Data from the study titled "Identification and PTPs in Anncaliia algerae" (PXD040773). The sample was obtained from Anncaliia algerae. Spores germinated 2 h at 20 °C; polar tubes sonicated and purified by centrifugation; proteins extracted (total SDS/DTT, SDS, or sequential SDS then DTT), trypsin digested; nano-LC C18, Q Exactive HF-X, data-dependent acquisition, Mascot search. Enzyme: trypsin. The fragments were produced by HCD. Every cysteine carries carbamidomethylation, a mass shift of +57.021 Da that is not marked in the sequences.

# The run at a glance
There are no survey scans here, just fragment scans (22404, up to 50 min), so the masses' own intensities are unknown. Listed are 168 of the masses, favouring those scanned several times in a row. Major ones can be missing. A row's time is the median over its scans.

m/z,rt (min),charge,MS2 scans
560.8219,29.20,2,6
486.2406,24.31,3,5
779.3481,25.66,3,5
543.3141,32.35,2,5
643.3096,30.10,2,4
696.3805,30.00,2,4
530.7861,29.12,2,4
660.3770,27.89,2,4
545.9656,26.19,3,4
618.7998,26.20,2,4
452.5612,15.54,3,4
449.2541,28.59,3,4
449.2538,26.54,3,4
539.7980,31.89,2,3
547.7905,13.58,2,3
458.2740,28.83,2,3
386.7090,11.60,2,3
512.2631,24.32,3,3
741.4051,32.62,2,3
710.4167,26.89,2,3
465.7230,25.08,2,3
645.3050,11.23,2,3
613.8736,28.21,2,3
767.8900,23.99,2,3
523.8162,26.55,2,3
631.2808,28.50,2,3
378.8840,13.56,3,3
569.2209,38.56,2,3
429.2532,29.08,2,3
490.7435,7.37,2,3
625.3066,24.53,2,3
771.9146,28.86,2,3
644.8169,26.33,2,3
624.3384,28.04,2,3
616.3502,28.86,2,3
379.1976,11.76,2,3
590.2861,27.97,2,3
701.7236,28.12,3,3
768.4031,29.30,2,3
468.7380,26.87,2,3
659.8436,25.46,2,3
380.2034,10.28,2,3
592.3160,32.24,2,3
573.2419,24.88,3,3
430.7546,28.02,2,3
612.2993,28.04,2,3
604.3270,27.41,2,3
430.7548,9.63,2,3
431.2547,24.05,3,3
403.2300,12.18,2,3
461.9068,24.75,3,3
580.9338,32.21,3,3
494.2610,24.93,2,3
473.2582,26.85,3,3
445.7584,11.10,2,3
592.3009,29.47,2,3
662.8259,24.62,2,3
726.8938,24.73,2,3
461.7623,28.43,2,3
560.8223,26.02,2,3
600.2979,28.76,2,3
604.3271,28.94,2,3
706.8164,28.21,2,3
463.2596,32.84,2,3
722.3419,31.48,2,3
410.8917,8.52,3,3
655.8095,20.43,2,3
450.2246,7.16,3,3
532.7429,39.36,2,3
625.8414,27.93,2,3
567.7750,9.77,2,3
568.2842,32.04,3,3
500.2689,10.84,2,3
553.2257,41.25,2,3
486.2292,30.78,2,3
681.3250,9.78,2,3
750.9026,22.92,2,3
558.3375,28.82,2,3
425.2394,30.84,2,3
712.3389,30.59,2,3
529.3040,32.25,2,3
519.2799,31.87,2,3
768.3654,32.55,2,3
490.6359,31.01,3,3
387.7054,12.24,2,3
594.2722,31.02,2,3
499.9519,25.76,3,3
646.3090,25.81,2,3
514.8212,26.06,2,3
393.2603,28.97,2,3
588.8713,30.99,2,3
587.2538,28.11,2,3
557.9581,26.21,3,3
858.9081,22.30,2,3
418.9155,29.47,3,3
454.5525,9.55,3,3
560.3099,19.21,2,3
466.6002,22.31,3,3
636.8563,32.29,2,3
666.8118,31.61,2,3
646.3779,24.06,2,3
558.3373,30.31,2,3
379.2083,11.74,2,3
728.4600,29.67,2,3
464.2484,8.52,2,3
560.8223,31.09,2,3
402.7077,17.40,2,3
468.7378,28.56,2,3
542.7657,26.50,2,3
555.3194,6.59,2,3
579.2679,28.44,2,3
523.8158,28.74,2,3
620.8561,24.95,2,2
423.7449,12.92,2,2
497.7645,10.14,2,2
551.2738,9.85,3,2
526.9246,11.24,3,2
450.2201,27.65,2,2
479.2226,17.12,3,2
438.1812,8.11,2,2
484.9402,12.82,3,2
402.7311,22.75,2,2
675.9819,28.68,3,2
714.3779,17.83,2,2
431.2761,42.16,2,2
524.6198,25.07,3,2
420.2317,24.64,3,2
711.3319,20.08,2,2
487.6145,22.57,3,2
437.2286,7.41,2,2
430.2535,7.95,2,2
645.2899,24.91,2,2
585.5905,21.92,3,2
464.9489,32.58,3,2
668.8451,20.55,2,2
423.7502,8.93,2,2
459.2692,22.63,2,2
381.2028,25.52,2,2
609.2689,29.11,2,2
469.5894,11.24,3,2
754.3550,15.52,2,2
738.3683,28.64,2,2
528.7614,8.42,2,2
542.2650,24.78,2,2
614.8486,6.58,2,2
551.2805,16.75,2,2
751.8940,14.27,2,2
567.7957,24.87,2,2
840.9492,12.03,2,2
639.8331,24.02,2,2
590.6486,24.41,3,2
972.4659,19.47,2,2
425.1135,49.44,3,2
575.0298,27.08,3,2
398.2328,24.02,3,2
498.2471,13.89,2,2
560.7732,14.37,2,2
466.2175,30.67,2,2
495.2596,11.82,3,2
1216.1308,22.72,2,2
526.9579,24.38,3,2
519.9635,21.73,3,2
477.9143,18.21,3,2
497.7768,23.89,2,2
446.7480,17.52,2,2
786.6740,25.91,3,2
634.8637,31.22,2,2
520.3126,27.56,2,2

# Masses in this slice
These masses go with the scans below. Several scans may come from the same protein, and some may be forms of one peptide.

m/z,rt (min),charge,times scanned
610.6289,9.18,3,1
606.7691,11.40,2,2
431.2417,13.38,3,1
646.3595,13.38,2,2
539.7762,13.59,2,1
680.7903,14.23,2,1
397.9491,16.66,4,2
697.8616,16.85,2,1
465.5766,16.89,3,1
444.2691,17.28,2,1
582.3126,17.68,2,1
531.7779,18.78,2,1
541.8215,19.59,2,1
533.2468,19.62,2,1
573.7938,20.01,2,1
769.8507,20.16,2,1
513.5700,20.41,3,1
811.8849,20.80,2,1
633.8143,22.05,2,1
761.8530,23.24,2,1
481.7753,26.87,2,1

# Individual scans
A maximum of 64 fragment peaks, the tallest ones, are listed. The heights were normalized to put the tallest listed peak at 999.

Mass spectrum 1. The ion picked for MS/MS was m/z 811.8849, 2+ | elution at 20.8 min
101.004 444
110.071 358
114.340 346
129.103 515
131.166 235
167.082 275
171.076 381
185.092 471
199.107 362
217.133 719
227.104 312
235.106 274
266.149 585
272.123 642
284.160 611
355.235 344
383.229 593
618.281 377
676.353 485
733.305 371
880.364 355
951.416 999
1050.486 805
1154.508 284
Proposed peptides:
  STTPSVVAFDENNNK (0.90)
Protein: Hsp70-like protein (H312_02450, A0A059EYP3)
Annotated peaks:
101.004 444 unassigned
110.071 358 unassigned
114.340 346 unassigned
129.103 515 y1-H2O
131.166 235 unassigned
167.082 275 unassigned
171.076 381 b2-H2O
185.092 471 unassigned
199.107 362 unassigned
217.133 719 unassigned
227.104 312 unassigned
235.106 274 unassigned
266.149 585 internal PSV-H2O
272.123 642 b3-H2O
284.160 611 internal PSV
355.235 344 unassigned
383.229 593 internal PSVV
618.281 377 y5
676.353 485 unassigned
733.305 371 y6
880.364 355 y7
951.416 999 y8
1050.486 805 y9
1154.508 284 unassigned

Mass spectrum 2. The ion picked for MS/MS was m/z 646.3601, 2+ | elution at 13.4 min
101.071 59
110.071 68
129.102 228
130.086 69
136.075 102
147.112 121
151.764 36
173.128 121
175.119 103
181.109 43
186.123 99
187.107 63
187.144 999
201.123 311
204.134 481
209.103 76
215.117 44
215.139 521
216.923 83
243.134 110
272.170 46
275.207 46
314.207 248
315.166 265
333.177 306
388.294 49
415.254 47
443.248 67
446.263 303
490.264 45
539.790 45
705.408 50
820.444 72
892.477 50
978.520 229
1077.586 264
Proposed peptides:
  TIVSADSTELKK (0.99)
Protein: Large ribosomal subunit protein uL18 C-terminal eukaryotes domain-containing protein (H312_02061, A0A059F0M7)
Annotated peaks:
101.071 59 unassigned
110.071 68 unassigned
129.102 228 y1-H2O
130.086 69 y1-NH3
136.075 102 unassigned
147.112 121 y1
151.764 36 unassigned
173.128 121 unassigned
175.119 103 unassigned
181.109 43 unassigned
186.123 99 unassigned
187.107 63 internal VS
187.144 999 a2
201.123 311 unassigned
204.134 481 unassigned
209.103 76 unassigned
215.117 44 unassigned
215.139 521 b2
216.923 83 unassigned
243.134 110 internal EL
272.170 46 unassigned
275.207 46 y2
314.207 248 b3
315.166 265 unassigned
333.177 306 unassigned
388.294 49 y3
415.254 47 unassigned
443.248 67 unassigned
446.263 303 unassigned
490.264 45 unassigned
539.790 45 unassigned
705.408 50 y6
820.444 72 y7
892.477 50 unassigned
978.520 229 y9
1077.586 264 y10

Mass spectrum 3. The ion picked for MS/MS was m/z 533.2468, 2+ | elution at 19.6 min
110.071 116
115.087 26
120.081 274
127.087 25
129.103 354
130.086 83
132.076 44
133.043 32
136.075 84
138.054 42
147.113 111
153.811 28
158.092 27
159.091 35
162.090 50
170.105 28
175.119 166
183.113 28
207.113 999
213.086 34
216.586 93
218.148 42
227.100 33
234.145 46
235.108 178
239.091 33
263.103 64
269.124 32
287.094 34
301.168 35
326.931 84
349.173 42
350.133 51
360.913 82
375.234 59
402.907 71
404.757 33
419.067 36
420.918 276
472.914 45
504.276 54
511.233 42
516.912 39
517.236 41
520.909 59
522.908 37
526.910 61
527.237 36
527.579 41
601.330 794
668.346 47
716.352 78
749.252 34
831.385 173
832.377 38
Proposed peptides:
  SFDDPELSR (0.99)
Protein: Hsp70-like protein (H312_02450, A0A059EYP3)
Annotated peaks:
110.071 116 unassigned
115.087 26 unassigned
120.081 274 Imm-F
127.087 25 unassigned
129.103 354 unassigned
130.086 83 unassigned
132.076 44 unassigned
133.043 32 unassigned
136.075 84 unassigned
138.054 42 unassigned
147.113 111 unassigned
153.811 28 unassigned
158.092 27 y1-NH3
159.091 35 unassigned
162.090 50 unassigned
170.105 28 unassigned
175.119 166 y1
183.113 28 unassigned
207.113 999 a2
213.086 34 internal DP
216.586 93 unassigned
218.148 42 unassigned
227.100 33 internal PE
234.145 46 unassigned
235.108 178 b2
239.091 33 unassigned
263.103 64 internal FD
269.124 32 unassigned
287.094 34 unassigned
301.168 35 y5++
326.931 84 unassigned
349.173 42 unassigned
350.133 51 b3
360.913 82 unassigned
375.234 59 y3
402.907 71 unassigned
404.757 33 unassigned
419.067 36 unassigned
420.918 276 unassigned
472.914 45 unassigned
504.276 54 y4
511.233 42 unassigned
516.912 39 unassigned
517.236 41 unassigned
520.909 59 unassigned
522.908 37 unassigned
526.910 61 unassigned
527.237 36 unassigned
527.579 41 unassigned
601.330 794 y5
668.346 47 unassigned
716.352 78 y6
749.252 34 unassigned
831.385 173 y7
832.377 38 unassigned

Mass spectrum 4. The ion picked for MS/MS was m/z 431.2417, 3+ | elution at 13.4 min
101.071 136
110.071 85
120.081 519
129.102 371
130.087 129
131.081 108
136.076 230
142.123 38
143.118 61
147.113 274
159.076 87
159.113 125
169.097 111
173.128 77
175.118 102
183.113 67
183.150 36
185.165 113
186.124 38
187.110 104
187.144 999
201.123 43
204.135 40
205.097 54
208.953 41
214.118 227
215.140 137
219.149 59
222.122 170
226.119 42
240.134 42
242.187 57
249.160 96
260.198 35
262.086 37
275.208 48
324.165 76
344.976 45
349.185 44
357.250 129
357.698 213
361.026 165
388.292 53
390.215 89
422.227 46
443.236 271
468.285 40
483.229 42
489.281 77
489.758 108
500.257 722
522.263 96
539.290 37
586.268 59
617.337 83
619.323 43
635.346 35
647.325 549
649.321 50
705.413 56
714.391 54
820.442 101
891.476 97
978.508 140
The same neutral mass as scan 2, in a different charge state and at about the same time. The peaks in common include that scan's b2, y1, y2, y3, y6, y7 and y9.
Proposed peptides:
  TIVSADSTELKK (0.99)
Protein: Large ribosomal subunit protein uL18 C-terminal eukaryotes domain-containing protein (H312_02061, A0A059F0M7)
Annotated peaks:
101.071 136 unassigned
110.071 85 unassigned
120.081 519 unassigned
129.102 371 y1-H2O
130.087 129 y1-NH3
131.081 108 unassigned
136.076 230 unassigned
142.123 38 unassigned
143.118 61 unassigned
147.113 274 y1
159.076 87 unassigned
159.113 125 unassigned
169.097 111 unassigned
173.128 77 unassigned
175.118 102 unassigned
183.113 67 unassigned
183.150 36 unassigned
185.165 113 unassigned
186.124 38 unassigned
187.110 104 unassigned
187.144 999 a2
201.123 43 unassigned
204.135 40 unassigned
205.097 54 unassigned
208.953 41 unassigned
214.118 227 unassigned
215.140 137 b2
219.149 59 unassigned
222.122 170 unassigned
226.119 42 unassigned
240.134 42 unassigned
242.187 57 unassigned
249.160 96 unassigned
260.198 35 unassigned
262.086 37 unassigned
275.208 48 y2
324.165 76 unassigned
344.976 45 unassigned
349.185 44 unassigned
357.250 129 unassigned
357.698 213 unassigned
361.026 165 unassigned
388.292 53 y3
390.215 89 unassigned
422.227 46 unassigned
443.236 271 unassigned
468.285 40 unassigned
483.229 42 unassigned
489.281 77 unassigned
489.758 108 y9++
500.257 722 unassigned
522.263 96 unassigned
539.290 37 y10++
586.268 59 unassigned
617.337 83 unassigned
619.323 43 unassigned
635.346 35 unassigned
647.325 549 unassigned
649.321 50 unassigned
705.413 56 y6
714.391 54 unassigned
820.442 101 y7
891.476 97 y8
978.508 140 y9

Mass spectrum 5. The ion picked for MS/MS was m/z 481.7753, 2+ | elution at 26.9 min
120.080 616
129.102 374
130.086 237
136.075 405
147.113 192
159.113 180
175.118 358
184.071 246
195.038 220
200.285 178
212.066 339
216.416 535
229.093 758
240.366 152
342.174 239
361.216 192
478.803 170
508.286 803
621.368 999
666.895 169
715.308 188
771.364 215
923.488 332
Proposed peptides:
  NNLLFVSR (0.90)
Protein: Vacuolar import/degradation Vid27 C-terminal domain-containing protein (H312_00073, A0A059F5E0)
Annotated peaks:
120.080 616 Imm-F
129.102 374 unassigned
130.086 237 unassigned
136.075 405 unassigned
147.113 192 unassigned
159.113 180 unassigned
175.118 358 y1
184.071 246 unassigned
195.038 220 unassigned
200.285 178 unassigned
212.066 339 b2-NH3
216.416 535 unassigned
229.093 758 b2
240.366 152 unassigned
342.174 239 b3
361.216 192 y3
478.803 170 unassigned
508.286 803 y4
621.368 999 y5
666.895 169 unassigned
715.308 188 unassigned
771.364 215 unassigned
923.488 332 unassigned

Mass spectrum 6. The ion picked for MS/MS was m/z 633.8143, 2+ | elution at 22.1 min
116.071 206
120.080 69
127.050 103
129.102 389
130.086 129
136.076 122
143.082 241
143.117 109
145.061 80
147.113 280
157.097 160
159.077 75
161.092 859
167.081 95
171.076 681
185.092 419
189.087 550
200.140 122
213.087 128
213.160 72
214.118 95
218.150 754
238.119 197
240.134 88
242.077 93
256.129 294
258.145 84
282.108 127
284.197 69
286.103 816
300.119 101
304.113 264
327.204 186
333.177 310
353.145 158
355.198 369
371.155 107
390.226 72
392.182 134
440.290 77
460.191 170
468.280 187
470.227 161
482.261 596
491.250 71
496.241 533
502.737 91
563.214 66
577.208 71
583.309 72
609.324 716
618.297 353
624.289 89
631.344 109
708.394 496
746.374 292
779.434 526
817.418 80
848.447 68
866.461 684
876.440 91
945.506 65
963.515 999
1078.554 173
Proposed peptides:
  TSDPSAVLYDAK (0.99)
Protein: Hsp70-like protein (H312_02450, A0A059EYP3)
Annotated peaks:
116.071 206 unassigned
120.080 69 unassigned
127.050 103 unassigned
129.102 389 y1-H2O
130.086 129 y1-NH3
136.076 122 Imm-Y
143.082 241 unassigned
143.117 109 unassigned
145.061 80 unassigned
147.113 280 y1
157.097 160 internal PS-CO
159.077 75 internal SA
161.092 859 a2
167.081 95 internal PS-H2O
171.076 681 b2-H2O
185.092 419 internal PS
189.087 550 b2
200.140 122 y2-H2O
213.087 128 internal DP
213.160 72 internal VL
214.118 95 unassigned
218.150 754 y2
238.119 197 internal PSA-H2O
240.134 88 internal SAV-H2O
242.077 93 unassigned
256.129 294 internal PSA
258.145 84 internal SAV
282.108 127 internal SDP-H2O
284.197 69 internal AVL
286.103 816 b3-H2O
300.119 101 internal SDP
304.113 264 b3
327.204 186 unassigned
333.177 310 y3
353.145 158 unassigned
355.198 369 internal PSAV
371.155 107 internal DPSA
390.226 72 unassigned
392.182 134 internal LYD
440.290 77 unassigned
460.191 170 unassigned
468.280 187 internal PSAVL
470.227 161 unassigned
482.261 596 y9++
491.250 71 internal VLYD
496.241 533 y4
502.737 91 unassigned
563.214 66 unassigned
577.208 71 unassigned
583.309 72 unassigned
609.324 716 y5
618.297 353 unassigned
624.289 89 unassigned
631.344 109 internal PSAVLY
708.394 496 y6
746.374 292 unassigned
779.434 526 y7
817.418 80 unassigned
848.447 68 y8-H2O
866.461 684 y8
876.440 91 unassigned
945.506 65 y9-H2O
963.515 999 y9
1078.554 173 unassigned

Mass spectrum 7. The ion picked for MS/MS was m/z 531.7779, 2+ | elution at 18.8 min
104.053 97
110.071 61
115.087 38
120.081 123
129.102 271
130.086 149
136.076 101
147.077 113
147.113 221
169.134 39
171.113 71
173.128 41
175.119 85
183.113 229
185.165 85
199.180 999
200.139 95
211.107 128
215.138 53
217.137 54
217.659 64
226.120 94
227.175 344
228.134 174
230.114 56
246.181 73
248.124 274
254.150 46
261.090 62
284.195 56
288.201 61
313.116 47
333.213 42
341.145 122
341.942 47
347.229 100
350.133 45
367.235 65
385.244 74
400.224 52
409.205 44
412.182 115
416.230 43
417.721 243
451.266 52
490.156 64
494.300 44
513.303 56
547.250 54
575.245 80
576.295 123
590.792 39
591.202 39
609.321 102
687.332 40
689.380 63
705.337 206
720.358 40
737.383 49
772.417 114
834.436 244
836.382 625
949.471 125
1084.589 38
Proposed peptides:
  LLMENDTVK (0.99)
Protein: Large ribosomal subunit protein uL18 C-terminal eukaryotes domain-containing protein (H312_02061, A0A059F0M7)
Annotated peaks:
104.053 97 Imm-M
110.071 61 unassigned
115.087 38 unassigned
120.081 123 unassigned
129.102 271 y1-H2O
130.086 149 y1-NH3
136.076 101 unassigned
147.077 113 unassigned
147.113 221 y1
169.134 39 unassigned
171.113 71 unassigned
173.128 41 unassigned
175.119 85 unassigned
183.113 229 unassigned
185.165 85 unassigned
199.180 999 a2
200.139 95 unassigned
211.107 128 unassigned
215.138 53 unassigned
217.137 54 unassigned
217.659 64 unassigned
226.120 94 unassigned
227.175 344 b2
228.134 174 unassigned
230.114 56 unassigned
246.181 73 y2
248.124 274 unassigned
254.150 46 unassigned
261.090 62 internal ME
284.195 56 unassigned
288.201 61 unassigned
313.116 47 unassigned
333.213 42 unassigned
341.145 122 unassigned
341.942 47 unassigned
347.229 100 y3
350.133 45 unassigned
367.235 65 unassigned
385.244 74 unassigned
400.224 52 unassigned
409.205 44 unassigned
412.182 115 unassigned
416.230 43 unassigned
417.721 243 unassigned
451.266 52 unassigned
490.156 64 internal MEND
494.300 44 unassigned
513.303 56 unassigned
547.250 54 unassigned
575.245 80 unassigned
576.295 123 y5
590.792 39 unassigned
591.202 39 unassigned
609.321 102 unassigned
687.332 40 y6-H2O
689.380 63 unassigned
705.337 206 y6
720.358 40 unassigned
737.383 49 unassigned
772.417 114 unassigned
834.436 244 unassigned
836.382 625 y7
949.471 125 y8
1084.589 38 unassigned

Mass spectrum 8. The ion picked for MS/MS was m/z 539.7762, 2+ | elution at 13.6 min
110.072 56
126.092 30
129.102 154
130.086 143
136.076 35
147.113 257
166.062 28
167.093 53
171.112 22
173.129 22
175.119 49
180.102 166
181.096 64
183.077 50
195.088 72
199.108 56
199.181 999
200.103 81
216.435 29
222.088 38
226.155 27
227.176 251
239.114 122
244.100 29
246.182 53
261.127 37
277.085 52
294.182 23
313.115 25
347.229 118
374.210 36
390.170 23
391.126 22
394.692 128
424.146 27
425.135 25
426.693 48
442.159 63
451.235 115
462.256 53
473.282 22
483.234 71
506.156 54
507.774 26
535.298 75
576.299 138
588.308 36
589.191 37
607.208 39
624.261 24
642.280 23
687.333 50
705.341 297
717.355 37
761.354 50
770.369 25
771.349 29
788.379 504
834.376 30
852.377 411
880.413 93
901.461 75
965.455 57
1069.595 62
Relative to scan 7, this peptide measures about 16.00 Da heavier. The peaks in common include scan 7's b2, y1, y2, y3, y5 and y6. Shifted by that mass: that scan's y7 to 852.377, y8 to 965.455.
Proposed peptides:
  LLM[+15.9949]ENDTVK (0.99)
Protein: Large ribosomal subunit protein uL18 C-terminal eukaryotes domain-containing protein (H312_02061, A0A059F0M7)
Annotated peaks:
110.072 56 unassigned
126.092 30 unassigned
129.102 154 y1-H2O
130.086 143 y1-NH3
136.076 35 unassigned
147.113 257 y1
166.062 28 unassigned
167.093 53 unassigned
171.112 22 unassigned
173.129 22 unassigned
175.119 49 unassigned
180.102 166 unassigned
181.096 64 unassigned
183.077 50 unassigned
195.088 72 unassigned
199.108 56 unassigned
199.181 999 a2
200.103 81 unassigned
216.435 29 unassigned
222.088 38 unassigned
226.155 27 unassigned
227.176 251 b2
239.114 122 unassigned
244.100 29 unassigned
246.182 53 y2
261.127 37 internal LM[+15.9949]
277.085 52 internal M[+15.9949]E
294.182 23 unassigned
313.115 25 unassigned
347.229 118 y3
374.210 36 b3
390.170 23 internal LM[+15.9949]E
391.126 22 internal M[+15.9949]EN
394.692 128 y7-CH4SO++
424.146 27 unassigned
425.135 25 unassigned
426.693 48 y7++
442.159 63 unassigned
451.235 115 y8-CH4SO++
462.256 53 y4
473.282 22 unassigned
483.234 71 y8++
506.156 54 internal M[+15.9949]END
507.774 26 prec-CH4SO++
535.298 75 unassigned
576.299 138 y5
588.308 36 unassigned
589.191 37 unassigned
607.208 39 unassigned
624.261 24 unassigned
642.280 23 unassigned
687.333 50 y6-H2O
705.341 297 y6
717.355 37 unassigned
761.354 50 unassigned
770.369 25 unassigned
771.349 29 unassigned
788.379 504 y7-CH4SO
834.376 30 unassigned
852.377 411 y7
880.413 93 unassigned
901.461 75 y8-CH4SO
965.455 57 y8
1069.595 62 unassigned

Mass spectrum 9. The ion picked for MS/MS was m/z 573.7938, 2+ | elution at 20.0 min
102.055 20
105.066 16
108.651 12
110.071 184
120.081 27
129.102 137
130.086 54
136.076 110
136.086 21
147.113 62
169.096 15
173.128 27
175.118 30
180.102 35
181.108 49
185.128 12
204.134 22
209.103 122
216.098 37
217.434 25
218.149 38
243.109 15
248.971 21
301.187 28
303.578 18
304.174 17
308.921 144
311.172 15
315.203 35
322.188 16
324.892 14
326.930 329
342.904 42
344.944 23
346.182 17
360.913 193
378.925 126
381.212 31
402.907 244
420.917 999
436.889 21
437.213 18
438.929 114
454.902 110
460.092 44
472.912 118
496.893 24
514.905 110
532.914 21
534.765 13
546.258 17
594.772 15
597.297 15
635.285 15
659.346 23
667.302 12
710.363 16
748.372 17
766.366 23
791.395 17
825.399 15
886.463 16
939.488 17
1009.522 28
Proposed peptides:
  QNLAEEFPAK (0.90)
Protein: Large ribosomal subunit protein uL18 C-terminal eukaryotes domain-containing protein (H312_02061, A0A059F0M7)
Annotated peaks:
102.055 20 Imm-E
105.066 16 unassigned
108.651 12 unassigned
110.071 184 unassigned
120.081 27 Imm-F
129.102 137 y1-H2O
130.086 54 y1-NH3
136.076 110 unassigned
136.086 21 unassigned
147.113 62 y1
169.096 15 unassigned
173.128 27 unassigned
175.118 30 unassigned
180.102 35 unassigned
181.108 49 unassigned
185.128 12 unassigned
204.134 22 unassigned
209.103 122 unassigned
216.098 37 unassigned
217.434 25 unassigned
218.149 38 y2
243.109 15 b2
248.971 21 unassigned
301.187 28 unassigned
303.578 18 unassigned
304.174 17 unassigned
308.921 144 unassigned
311.172 15 unassigned
315.203 35 y3
322.188 16 unassigned
324.892 14 unassigned
326.930 329 unassigned
342.904 42 unassigned
344.944 23 unassigned
346.182 17 unassigned
360.913 193 unassigned
378.925 126 unassigned
381.212 31 unassigned
402.907 244 unassigned
420.917 999 unassigned
436.889 21 unassigned
437.213 18 unassigned
438.929 114 unassigned
454.902 110 unassigned
460.092 44 unassigned
472.912 118 unassigned
496.893 24 unassigned
514.905 110 unassigned
532.914 21 unassigned
534.765 13 unassigned
546.258 17 unassigned
594.772 15 unassigned
597.297 15 unassigned
635.285 15 unassigned
659.346 23 unassigned
667.302 12 b6-H2O
710.363 16 unassigned
748.372 17 unassigned
766.366 23 unassigned
791.395 17 y7
825.399 15 unassigned
886.463 16 y8-H2O
939.488 17 unassigned
1009.522 28 unassigned

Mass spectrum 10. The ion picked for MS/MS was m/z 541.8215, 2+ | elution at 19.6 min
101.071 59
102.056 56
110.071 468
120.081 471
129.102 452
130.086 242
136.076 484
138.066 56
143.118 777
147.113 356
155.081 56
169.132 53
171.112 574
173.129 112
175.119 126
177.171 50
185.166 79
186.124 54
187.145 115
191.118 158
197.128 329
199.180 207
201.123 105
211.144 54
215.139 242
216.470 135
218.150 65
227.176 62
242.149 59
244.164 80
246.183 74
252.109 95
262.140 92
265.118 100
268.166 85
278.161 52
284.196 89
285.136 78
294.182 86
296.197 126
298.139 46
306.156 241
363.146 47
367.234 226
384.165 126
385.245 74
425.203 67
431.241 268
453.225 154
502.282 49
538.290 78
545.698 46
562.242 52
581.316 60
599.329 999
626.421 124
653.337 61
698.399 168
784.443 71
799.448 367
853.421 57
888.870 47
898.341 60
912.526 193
Proposed peptides:
  AVITVPAHFK (0.99)
Protein: Hsp70-like protein (H312_02450, A0A059EYP3)
Annotated peaks:
101.071 59 unassigned
102.056 56 unassigned
110.071 468 Imm-H
120.081 471 Imm-F
129.102 452 y1-H2O
130.086 242 y1-NH3
136.076 484 unassigned
138.066 56 unassigned
143.118 777 a2
147.113 356 y1
155.081 56 unassigned
169.132 53 internal VP-CO
171.112 574 b2
173.129 112 internal TV-CO
175.119 126 unassigned
177.171 50 unassigned
185.166 79 unassigned
186.124 54 unassigned
187.145 115 internal IT-CO
191.118 158 unassigned
197.128 329 internal VP
199.180 207 unassigned
201.123 105 internal TV
211.144 54 unassigned
215.139 242 internal IT
216.470 135 unassigned
218.150 65 unassigned
227.176 62 unassigned
242.149 59 unassigned
244.164 80 unassigned
246.183 74 unassigned
252.109 95 unassigned
262.140 92 unassigned
265.118 100 unassigned
268.166 85 internal VPA
278.161 52 unassigned
284.196 89 b3
285.136 78 internal HF
294.182 86 y2
296.197 126 unassigned
298.139 46 unassigned
306.156 241 internal PAH
363.146 47 unassigned
367.234 226 b4-H2O
384.165 126 unassigned
385.245 74 b4
425.203 67 unassigned
431.241 268 y3
453.225 154 internal PAHF
502.282 49 y4
538.290 78 unassigned
545.698 46 unassigned
562.242 52 unassigned
581.316 60 unassigned
599.329 999 y5
626.421 124 unassigned
653.337 61 unassigned
698.399 168 y6
784.443 71 unassigned
799.448 367 y7
853.421 57 unassigned
888.870 47 unassigned
898.341 60 unassigned
912.526 193 y8

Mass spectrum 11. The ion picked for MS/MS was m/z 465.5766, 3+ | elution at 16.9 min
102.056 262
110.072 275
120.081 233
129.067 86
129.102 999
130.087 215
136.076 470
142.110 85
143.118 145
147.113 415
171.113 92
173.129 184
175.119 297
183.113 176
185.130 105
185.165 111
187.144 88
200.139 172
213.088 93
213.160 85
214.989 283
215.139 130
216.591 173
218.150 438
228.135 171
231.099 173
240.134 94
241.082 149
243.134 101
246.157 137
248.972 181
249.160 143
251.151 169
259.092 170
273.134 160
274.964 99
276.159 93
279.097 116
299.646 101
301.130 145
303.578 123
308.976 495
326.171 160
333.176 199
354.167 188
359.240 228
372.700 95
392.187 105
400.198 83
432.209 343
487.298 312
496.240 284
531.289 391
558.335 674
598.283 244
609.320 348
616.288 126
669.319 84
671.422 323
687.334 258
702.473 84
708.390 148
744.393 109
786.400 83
Against scan 6, this peptide measures about 128.09 Da heavier. Shared peaks include scan 6's y1, y2, y3, y4, y5 and y6. Moved by the same mass: scan 6's b3 to 432.209 (b4 here).
Proposed peptides:
  KTSDPSAVLYDAK (0.99)
Protein: Hsp70-like protein (H312_02450, A0A059EYP3)
Annotated peaks:
102.056 262 unassigned
110.072 275 unassigned
120.081 233 unassigned
129.067 86 unassigned
129.102 999 y1-H2O
130.087 215 y1-NH3
136.076 470 Imm-Y
142.110 85 unassigned
143.118 145 unassigned
147.113 415 y1
171.113 92 unassigned
173.129 184 unassigned
175.119 297 unassigned
183.113 176 unassigned
185.130 105 unassigned
185.165 111 unassigned
187.144 88 unassigned
200.139 172 y2-H2O
213.088 93 unassigned
213.160 85 unassigned
214.989 283 unassigned
215.139 130 unassigned
216.591 173 unassigned
218.150 438 y2
228.135 171 unassigned
231.099 173 unassigned
240.134 94 unassigned
241.082 149 unassigned
243.134 101 unassigned
246.157 137 unassigned
248.972 181 unassigned
249.160 143 unassigned
251.151 169 unassigned
259.092 170 unassigned
273.134 160 unassigned
274.964 99 unassigned
276.159 93 unassigned
279.097 116 unassigned
299.646 101 b6-H2O++
301.130 145 unassigned
303.578 123 unassigned
308.976 495 unassigned
326.171 160 unassigned
333.176 199 y3
354.167 188 unassigned
359.240 228 unassigned
372.700 95 unassigned
392.187 105 unassigned
400.198 83 unassigned
432.209 343 b4
487.298 312 unassigned
496.240 284 y4
531.289 391 unassigned
558.335 674 unassigned
598.283 244 b6-H2O
609.320 348 y5
616.288 126 b6
669.319 84 b7-H2O
671.422 323 unassigned
687.334 258 b7
702.473 84 unassigned
708.390 148 y6
744.393 109 unassigned
786.400 83 b8

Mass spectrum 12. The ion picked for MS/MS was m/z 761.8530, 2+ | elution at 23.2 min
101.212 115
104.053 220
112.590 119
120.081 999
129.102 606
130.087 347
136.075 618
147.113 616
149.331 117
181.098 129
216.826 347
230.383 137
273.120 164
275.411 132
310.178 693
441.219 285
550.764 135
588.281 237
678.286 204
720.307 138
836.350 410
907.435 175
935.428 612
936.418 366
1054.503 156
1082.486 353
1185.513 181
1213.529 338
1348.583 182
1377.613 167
Proposed peptides:
  RNEYDSAVFMYK (0.99)
Protein: Hsp70-like protein (H312_02450, A0A059EYP3)
Annotated peaks:
101.212 115 unassigned
104.053 220 Imm-M
112.590 119 unassigned
120.081 999 Imm-F
129.102 606 y1-H2O
130.087 347 y1-NH3
136.075 618 Imm-Y
147.113 616 y1
149.331 117 unassigned
181.098 129 unassigned
216.826 347 unassigned
230.383 137 unassigned
273.120 164 unassigned
275.411 132 unassigned
310.178 693 y2
441.219 285 y3
550.764 135 unassigned
588.281 237 y4
678.286 204 b5
720.307 138 unassigned
836.350 410 b7
907.435 175 unassigned
935.428 612 b8
936.418 366 unassigned
1054.503 156 unassigned
1082.486 353 b9
1185.513 181 unassigned
1213.529 338 b10
1348.583 182 y11-H2O
1377.613 167 unassigned

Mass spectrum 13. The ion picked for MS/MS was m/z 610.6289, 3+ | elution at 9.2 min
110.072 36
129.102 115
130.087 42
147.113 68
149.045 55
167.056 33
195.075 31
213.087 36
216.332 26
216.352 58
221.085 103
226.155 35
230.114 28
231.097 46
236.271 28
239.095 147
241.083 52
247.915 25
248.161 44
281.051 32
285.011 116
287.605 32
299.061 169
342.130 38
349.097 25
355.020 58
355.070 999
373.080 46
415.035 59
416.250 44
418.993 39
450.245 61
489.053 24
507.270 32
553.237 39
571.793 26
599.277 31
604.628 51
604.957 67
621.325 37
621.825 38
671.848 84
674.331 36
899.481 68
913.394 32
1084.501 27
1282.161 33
Proposed peptides:
  QETETVENPKEEPATK (0.99)
Protein: Uncharacterized protein (H312_00908, A0A059F411)
Annotated peaks:
110.072 36 unassigned
129.102 115 y1-H2O
130.087 42 y1-NH3
147.113 68 y1
149.045 55 unassigned
167.056 33 unassigned
195.075 31 unassigned
213.087 36 unassigned
216.332 26 unassigned
216.352 58 unassigned
221.085 103 unassigned
226.155 35 unassigned
230.114 28 a2
231.097 46 unassigned
236.271 28 unassigned
239.095 147 unassigned
241.083 52 b2-NH3
247.915 25 unassigned
248.161 44 y2
281.051 32 unassigned
285.011 116 unassigned
287.605 32 unassigned
299.061 169 unassigned
342.130 38 b3-NH3
349.097 25 unassigned
355.020 58 unassigned
355.070 999 unassigned
373.080 46 unassigned
415.035 59 unassigned
416.250 44 y4
418.993 39 unassigned
450.245 61 y8++
489.053 24 unassigned
507.270 32 y9++
553.237 39 unassigned
571.793 26 y10++
599.277 31 unassigned
604.628 51 prec-H2O+++
604.957 67 prec-NH3+++
621.325 37 y11++
621.825 38 y11++ M+1
671.848 84 y12++
674.331 36 y6
899.481 68 y8
913.394 32 b8-H2O
1084.501 27 unassigned
1282.161 33 unassigned

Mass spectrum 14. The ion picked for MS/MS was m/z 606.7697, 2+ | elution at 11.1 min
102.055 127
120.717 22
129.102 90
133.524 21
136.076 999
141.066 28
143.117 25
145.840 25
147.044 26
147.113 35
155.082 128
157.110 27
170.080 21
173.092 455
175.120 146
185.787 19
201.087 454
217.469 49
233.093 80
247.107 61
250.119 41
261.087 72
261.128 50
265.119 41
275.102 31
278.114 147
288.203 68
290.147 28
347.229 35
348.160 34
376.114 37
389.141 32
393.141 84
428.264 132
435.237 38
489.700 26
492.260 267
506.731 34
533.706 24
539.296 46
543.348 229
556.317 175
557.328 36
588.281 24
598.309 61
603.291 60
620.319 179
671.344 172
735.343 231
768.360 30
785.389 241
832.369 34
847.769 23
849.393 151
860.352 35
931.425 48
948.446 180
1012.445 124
Proposed peptides:
  AEYNDQGM[+15.9949]LR (0.99)
Protein: Hsp70-like protein (H312_02450, A0A059EYP3)
Annotated peaks:
102.055 127 Imm-E
120.717 22 unassigned
129.102 90 unassigned
133.524 21 unassigned
136.076 999 Imm-Y
141.066 28 unassigned
143.117 25 unassigned
145.840 25 unassigned
147.044 26 unassigned
147.113 35 unassigned
155.082 128 unassigned
157.110 27 y1-H2O
170.080 21 unassigned
173.092 455 a2
175.120 146 y1
185.787 19 unassigned
201.087 454 b2
217.469 49 unassigned
233.093 80 unassigned
247.107 61 unassigned
250.119 41 internal YN-CO
261.087 72 unassigned
261.128 50 internal M[+15.9949]L
265.119 41 unassigned
275.102 31 unassigned
278.114 147 internal YN
288.203 68 y2
290.147 28 unassigned
347.229 35 unassigned
348.160 34 unassigned
376.114 37 unassigned
389.141 32 unassigned
393.141 84 internal YND
428.264 132 y4-CH4SO
435.237 38 y3
489.700 26 unassigned
492.260 267 y4
506.731 34 y8++
533.706 24 unassigned
539.296 46 unassigned
543.348 229 unassigned
556.317 175 y5-CH4SO
557.328 36 unassigned
588.281 24 unassigned
598.309 61 unassigned
603.291 60 y5-NH3
620.319 179 y5
671.344 172 y6-CH4SO
735.343 231 y6
768.360 30 unassigned
785.389 241 y7-CH4SO
832.369 34 y7-NH3
847.769 23 unassigned
849.393 151 y7
860.352 35 unassigned
931.425 48 unassigned
948.446 180 unassigned
1012.445 124 y8

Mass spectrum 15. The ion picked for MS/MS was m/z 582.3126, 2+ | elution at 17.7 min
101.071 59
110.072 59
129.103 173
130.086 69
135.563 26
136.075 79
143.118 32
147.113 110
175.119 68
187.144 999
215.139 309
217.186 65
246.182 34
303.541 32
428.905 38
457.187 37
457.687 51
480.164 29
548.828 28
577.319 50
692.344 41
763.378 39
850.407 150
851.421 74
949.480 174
Relative to scan 4, the neutral mass is about 128.09 Da lighter. Shared peaks include that scan's b2 and y1. Shifted by that mass: that scan's y6 to 577.319 (y5 here), y7 to 692.344 (y6 here), y8 to 763.378 (y7 here), y9 to 850.407 (y8 here).
Proposed peptides:
  TIVSADSTELK (0.98)
Protein: Large ribosomal subunit protein uL18 C-terminal eukaryotes domain-containing protein (H312_02061, A0A059F0M7)
Annotated peaks:
101.071 59 unassigned
110.072 59 unassigned
129.103 173 y1-H2O
130.086 69 y1-NH3
135.563 26 unassigned
136.075 79 unassigned
143.118 32 unassigned
147.113 110 y1
175.119 68 unassigned
187.144 999 a2
215.139 309 b2
217.186 65 unassigned
246.182 34 unassigned
303.541 32 unassigned
428.905 38 unassigned
457.187 37 unassigned
457.687 51 unassigned
480.164 29 unassigned
548.828 28 unassigned
577.319 50 y5
692.344 41 y6
763.378 39 y7
850.407 150 y8
851.421 74 unassigned
949.480 174 y9

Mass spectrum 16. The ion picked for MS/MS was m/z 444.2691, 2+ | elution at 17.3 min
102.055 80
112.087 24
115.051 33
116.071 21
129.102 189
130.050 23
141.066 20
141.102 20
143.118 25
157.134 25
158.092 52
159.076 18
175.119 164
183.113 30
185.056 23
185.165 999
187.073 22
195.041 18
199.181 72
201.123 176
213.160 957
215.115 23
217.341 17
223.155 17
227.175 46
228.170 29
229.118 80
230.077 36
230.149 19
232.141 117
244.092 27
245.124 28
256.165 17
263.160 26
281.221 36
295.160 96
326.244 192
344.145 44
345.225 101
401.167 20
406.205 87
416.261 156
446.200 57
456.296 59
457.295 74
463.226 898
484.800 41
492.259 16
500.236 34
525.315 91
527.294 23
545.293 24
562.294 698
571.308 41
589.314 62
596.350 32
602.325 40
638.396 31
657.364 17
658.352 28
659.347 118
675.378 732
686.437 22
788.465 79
Proposed peptides:
  VLLVGGSSR (0.99)
Protein: Hsp70-like protein (H312_02450, A0A059EYP3)
Annotated peaks:
102.055 80 unassigned
112.087 24 Imm-R-NH3
115.051 33 internal GG
116.071 21 unassigned
129.102 189 unassigned
130.050 23 unassigned
141.066 20 unassigned
141.102 20 unassigned
143.118 25 unassigned
157.134 25 unassigned
158.092 52 y1-NH3
159.076 18 unassigned
175.119 164 y1
183.113 30 unassigned
185.056 23 unassigned
185.165 999 a2
187.073 22 unassigned
195.041 18 unassigned
199.181 72 internal LL-CO
201.123 176 unassigned
213.160 957 b2
215.115 23 unassigned
217.341 17 unassigned
223.155 17 unassigned
227.175 46 internal LL
228.170 29 unassigned
229.118 80 unassigned
230.077 36 unassigned
230.149 19 unassigned
232.141 117 unassigned
244.092 27 unassigned
245.124 28 y2-NH3
256.165 17 unassigned
263.160 26 unassigned
281.221 36 unassigned
295.160 96 unassigned
326.244 192 b3
344.145 44 unassigned
345.225 101 unassigned
401.167 20 unassigned
406.205 87 y4
416.261 156 unassigned
446.200 57 y5-NH3
456.296 59 unassigned
457.295 74 unassigned
463.226 898 y5
484.800 41 unassigned
492.259 16 unassigned
500.236 34 unassigned
525.315 91 unassigned
527.294 23 unassigned
545.293 24 unassigned
562.294 698 y6
571.308 41 unassigned
589.314 62 unassigned
596.350 32 unassigned
602.325 40 unassigned
638.396 31 unassigned
657.364 17 y7-H2O
658.352 28 y7-NH3
659.347 118 unassigned
675.378 732 y7
686.437 22 unassigned
788.465 79 y8

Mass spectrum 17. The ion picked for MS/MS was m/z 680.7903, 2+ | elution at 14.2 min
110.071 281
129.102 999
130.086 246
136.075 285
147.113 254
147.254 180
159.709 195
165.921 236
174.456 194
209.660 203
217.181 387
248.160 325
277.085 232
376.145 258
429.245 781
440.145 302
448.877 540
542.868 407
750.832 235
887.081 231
Proposed peptides:
  M[+15.9949]EYAEYEPANK (0.80)
Protein: Uncharacterized protein (H312_03062, A0A059EXY9), if the peptide is right
Annotated peaks:
110.071 281 unassigned
129.102 999 y1-H2O
130.086 246 y1-NH3
136.075 285 Imm-Y
147.113 254 y1
147.254 180 unassigned
159.709 195 unassigned
165.921 236 unassigned
174.456 194 unassigned
209.660 203 unassigned
217.181 387 unassigned
248.160 325 unassigned
277.085 232 b2
376.145 258 unassigned
429.245 781 y4
440.145 302 b3
448.877 540 unassigned
542.868 407 unassigned
750.832 235 unassigned
887.081 231 unassigned

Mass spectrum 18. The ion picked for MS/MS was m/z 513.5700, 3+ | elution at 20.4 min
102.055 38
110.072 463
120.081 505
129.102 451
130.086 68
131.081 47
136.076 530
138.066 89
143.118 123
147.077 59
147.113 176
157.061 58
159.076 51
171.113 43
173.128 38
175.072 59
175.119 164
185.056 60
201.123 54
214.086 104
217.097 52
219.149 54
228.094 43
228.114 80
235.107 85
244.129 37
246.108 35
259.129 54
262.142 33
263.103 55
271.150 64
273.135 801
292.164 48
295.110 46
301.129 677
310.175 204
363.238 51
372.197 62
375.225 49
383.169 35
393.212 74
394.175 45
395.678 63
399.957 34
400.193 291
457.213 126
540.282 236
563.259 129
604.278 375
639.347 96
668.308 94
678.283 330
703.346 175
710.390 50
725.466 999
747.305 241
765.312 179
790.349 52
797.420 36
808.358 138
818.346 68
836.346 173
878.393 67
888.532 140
Relative to scan 12, this peptide measures about 16.00 Da heavier. Recurring here: that scan's b5, b7, y1 and y2. Moved by the same mass: that scan's y3 to 457.213, y4 to 604.278.
Proposed peptides:
  RNEYDSAVFM[+15.9949]YK (0.99)
Protein: Hsp70-like protein (H312_02450, A0A059EYP3)
Annotated peaks:
102.055 38 Imm-E
110.072 463 unassigned
120.081 505 Imm-F
129.102 451 y1-H2O
130.086 68 y1-NH3
131.081 47 unassigned
136.076 530 Imm-Y
138.066 89 unassigned
143.118 123 unassigned
147.077 59 y2-NH3++
147.113 176 y1
157.061 58 unassigned
159.076 51 unassigned
171.113 43 unassigned
173.128 38 unassigned
175.072 59 unassigned
175.119 164 unassigned
185.056 60 unassigned
201.123 54 unassigned
214.086 104 unassigned
217.097 52 unassigned
219.149 54 unassigned
228.094 43 unassigned
228.114 80 unassigned
235.107 85 unassigned
244.129 37 unassigned
246.108 35 unassigned
259.129 54 unassigned
262.142 33 unassigned
263.103 55 unassigned
271.150 64 b2
273.135 801 unassigned
292.164 48 y2-H2O
295.110 46 unassigned
301.129 677 unassigned
310.175 204 y2
363.238 51 unassigned
372.197 62 a3
375.225 49 unassigned
383.169 35 b6++
393.212 74 y3-CH4SO
394.175 45 internal VFM[+15.9949]
395.678 63 unassigned
399.957 34 unassigned
400.193 291 b3
457.213 126 y3
540.282 236 y4-CH4SO
563.259 129 b4
604.278 375 y4
639.347 96 y5-CH4SO
668.308 94 unassigned
678.283 330 b5
703.346 175 y5
710.390 50 y6-CH4SO
725.466 999 unassigned
747.305 241 b6-H2O
765.312 179 b6
790.349 52 unassigned
797.420 36 y7-CH4SO
808.358 138 a7
818.346 68 b7-H2O
836.346 173 b7
878.393 67 unassigned
888.532 140 unassigned

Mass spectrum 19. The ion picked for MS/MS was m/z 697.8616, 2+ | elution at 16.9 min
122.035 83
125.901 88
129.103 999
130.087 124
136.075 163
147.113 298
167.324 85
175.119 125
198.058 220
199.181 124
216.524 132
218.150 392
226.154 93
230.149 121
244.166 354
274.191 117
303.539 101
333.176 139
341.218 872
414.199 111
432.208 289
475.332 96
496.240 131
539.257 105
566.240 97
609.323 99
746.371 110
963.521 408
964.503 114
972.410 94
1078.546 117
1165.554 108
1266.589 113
The same neutral mass as scan 11, at another charge and at about the same time. The peaks in common include scan 11's b4, y1, y2, y3, y4 and y5.
Proposed peptides:
  KTSDPSAVLYDAK (0.99)
Protein: Hsp70-like protein (H312_02450, A0A059EYP3)
Annotated peaks:
122.035 83 unassigned
125.901 88 unassigned
129.103 999 y1-H2O
130.087 124 y1-NH3
136.075 163 Imm-Y
147.113 298 y1
167.324 85 unassigned
175.119 125 unassigned
198.058 220 unassigned
199.181 124 unassigned
216.524 132 unassigned
218.150 392 y2
226.154 93 unassigned
230.149 121 b2
244.166 354 unassigned
274.191 117 unassigned
303.539 101 unassigned
333.176 139 y3
341.218 872 unassigned
414.199 111 b4-H2O
432.208 289 b4
475.332 96 unassigned
496.240 131 y4
539.257 105 unassigned
566.240 97 unassigned
609.323 99 y5
746.371 110 unassigned
963.521 408 y9
964.503 114 unassigned
972.410 94 unassigned
1078.546 117 y10
1165.554 108 unassigned
1266.589 113 unassigned

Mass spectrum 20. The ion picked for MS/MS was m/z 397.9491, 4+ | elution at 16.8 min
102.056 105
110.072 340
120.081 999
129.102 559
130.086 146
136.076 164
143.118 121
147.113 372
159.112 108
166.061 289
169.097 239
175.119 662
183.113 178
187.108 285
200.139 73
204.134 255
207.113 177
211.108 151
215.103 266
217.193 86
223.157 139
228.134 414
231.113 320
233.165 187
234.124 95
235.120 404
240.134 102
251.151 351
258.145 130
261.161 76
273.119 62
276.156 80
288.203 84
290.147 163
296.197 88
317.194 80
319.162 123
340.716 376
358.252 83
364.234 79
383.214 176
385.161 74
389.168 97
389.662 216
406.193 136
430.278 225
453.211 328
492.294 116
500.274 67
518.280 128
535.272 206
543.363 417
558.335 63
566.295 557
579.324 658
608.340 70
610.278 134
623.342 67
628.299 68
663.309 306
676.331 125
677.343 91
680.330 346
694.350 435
Proposed peptides:
  VPHSPDKFAGFSDGK (0.98)
Protein: Large ribosomal subunit protein uL18 C-terminal eukaryotes domain-containing protein (H312_02061, A0A059F0M7)
Annotated peaks:
102.056 105 unassigned
110.072 340 Imm-H
120.081 999 Imm-F
129.102 559 y1-H2O
130.086 146 y1-NH3
136.076 164 unassigned
143.118 121 unassigned
147.113 372 y1
159.112 108 unassigned
166.061 289 unassigned
169.097 239 unassigned
175.119 662 unassigned
183.113 178 unassigned
187.108 285 y2-NH3
200.139 73 unassigned
204.134 255 y2
207.113 177 unassigned
211.108 151 unassigned
215.103 266 unassigned
217.193 86 unassigned
223.157 139 unassigned
228.134 414 unassigned
231.113 320 unassigned
233.165 187 unassigned
234.124 95 unassigned
235.120 404 unassigned
240.134 102 unassigned
251.151 351 unassigned
258.145 130 unassigned
261.161 76 unassigned
273.119 62 unassigned
276.156 80 unassigned
288.203 84 unassigned
290.147 163 unassigned
296.197 88 unassigned
317.194 80 unassigned
319.162 123 y3
340.716 376 unassigned
358.252 83 unassigned
364.234 79 unassigned
383.214 176 unassigned
385.161 74 unassigned
389.168 97 y4-NH3
389.662 216 unassigned
406.193 136 y4
430.278 225 unassigned
453.211 328 unassigned
492.294 116 unassigned
500.274 67 unassigned
518.280 128 unassigned
535.272 206 unassigned
543.363 417 unassigned
558.335 63 unassigned
566.295 557 unassigned
579.324 658 unassigned
608.340 70 unassigned
610.278 134 y6
623.342 67 unassigned
628.299 68 y12++
663.309 306 y7-H2O
676.331 125 unassigned
677.343 91 unassigned
680.330 346 unassigned
694.350 435 unassigned

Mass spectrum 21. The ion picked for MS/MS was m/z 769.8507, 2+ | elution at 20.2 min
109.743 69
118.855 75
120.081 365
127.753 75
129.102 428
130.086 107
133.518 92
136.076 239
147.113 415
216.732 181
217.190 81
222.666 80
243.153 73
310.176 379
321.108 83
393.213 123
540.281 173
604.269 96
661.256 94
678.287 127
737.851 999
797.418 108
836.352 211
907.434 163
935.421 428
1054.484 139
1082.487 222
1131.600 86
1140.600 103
The same neutral mass as scan 18, in a different charge state and at about the same time. Recurring here: that scan's b5, b7, y1 and y2.
Proposed peptides:
  RNEYDSAVFM[+15.9949]YK (0.99)
Protein: Hsp70-like protein (H312_02450, A0A059EYP3)
Annotated peaks:
109.743 69 unassigned
118.855 75 unassigned
120.081 365 Imm-F
127.753 75 unassigned
129.102 428 y1-H2O
130.086 107 y1-NH3
133.518 92 unassigned
136.076 239 Imm-Y
147.113 415 y1
216.732 181 unassigned
217.190 81 unassigned
222.666 80 unassigned
243.153 73 a2
310.176 379 y2
321.108 83 unassigned
393.213 123 y3-CH4SO
540.281 173 y4-CH4SO
604.269 96 unassigned
661.256 94 b5-NH3
678.287 127 b5
737.851 999 prec-CH4SO++
797.418 108 y7-CH4SO
836.352 211 b7
907.434 163 unassigned
935.421 428 b8
1054.484 139 unassigned
1082.487 222 b9
1131.600 86 unassigned
1140.600 103 unassigned

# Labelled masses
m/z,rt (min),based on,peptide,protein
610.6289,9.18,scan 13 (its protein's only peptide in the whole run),QETETVENPKEEPATK,Uncharacterized protein (A0A059F411) (rests on one peptide)
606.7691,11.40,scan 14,AEYNDQGM[+15.9949]LR,Hsp70-like protein (A0A059EYP3)
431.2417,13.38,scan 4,TIVSADSTELKK,Large ribosomal subunit protein uL18 C-terminal eukaryotes domain-containing protein (A0A059F0M7)
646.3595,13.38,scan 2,TIVSADSTELKK,Large ribosomal subunit protein uL18 C-terminal eukaryotes domain-containing protein (A0A059F0M7)
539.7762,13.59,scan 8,LLM[+15.9949]ENDTVK,Large ribosomal subunit protein uL18 C-terminal eukaryotes domain-containing protein (A0A059F0M7)
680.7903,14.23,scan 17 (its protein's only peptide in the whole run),M[+15.9949]EYAEYEPANK (uncertain),"Uncharacterized protein (A0A059EXY9), if the peptide is right (rests on one peptide)"
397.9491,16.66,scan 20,VPHSPDKFAGFSDGK,Large ribosomal subunit protein uL18 C-terminal eukaryotes domain-containing protein (A0A059F0M7)
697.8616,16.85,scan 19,KTSDPSAVLYDAK,Hsp70-like protein (A0A059EYP3)
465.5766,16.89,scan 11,KTSDPSAVLYDAK,Hsp70-like protein (A0A059EYP3)
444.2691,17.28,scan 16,VLLVGGSSR,Hsp70-like protein (A0A059EYP3)
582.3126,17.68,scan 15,TIVSADSTELK,Large ribosomal subunit protein uL18 C-terminal eukaryotes domain-containing protein (A0A059F0M7)
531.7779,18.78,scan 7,LLMENDTVK,Large ribosomal subunit protein uL18 C-terminal eukaryotes domain-containing protein (A0A059F0M7)
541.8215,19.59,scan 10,AVITVPAHFK,Hsp70-like protein (A0A059EYP3)
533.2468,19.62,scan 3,SFDDPELSR,Hsp70-like protein (A0A059EYP3)
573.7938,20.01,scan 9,QNLAEEFPAK,Large ribosomal subunit protein uL18 C-terminal eukaryotes domain-containing protein (A0A059F0M7)
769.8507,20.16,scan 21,RNEYDSAVFM[+15.9949]YK,Hsp70-like protein (A0A059EYP3)
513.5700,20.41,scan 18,RNEYDSAVFM[+15.9949]YK,Hsp70-like protein (A0A059EYP3)
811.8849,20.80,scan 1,STTPSVVAFDENNNK,Hsp70-like protein (A0A059EYP3)
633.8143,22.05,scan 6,TSDPSAVLYDAK,Hsp70-like protein (A0A059EYP3)
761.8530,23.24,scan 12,RNEYDSAVFMYK,Hsp70-like protein (A0A059EYP3)
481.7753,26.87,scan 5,NNLLFVSR,Vacuolar import/degradation Vid27 C-terminal domain-containing protein (A0A059F5E0)

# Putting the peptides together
- Scans 1, 3, 6, 10, 11, 12, 14, 16, 18, 19 and 21: 8 peptides of Hsp70-like protein (H312_02450, A0A059EYP3). These scans cover residues 38-52, 62-74, 80-88, 156-165, 354-363, 380-388 and 586-597 of its 665 residues.
- Scans 2, 4, 7, 8, 9, 15 and 20: 5 peptides of Large ribosomal subunit protein uL18 C-terminal eukaryotes domain-containing protein (H312_02061, A0A059F0M7). These scans cover residues 83-94, 122-131, 181-195 and 216-224 of its 300 residues.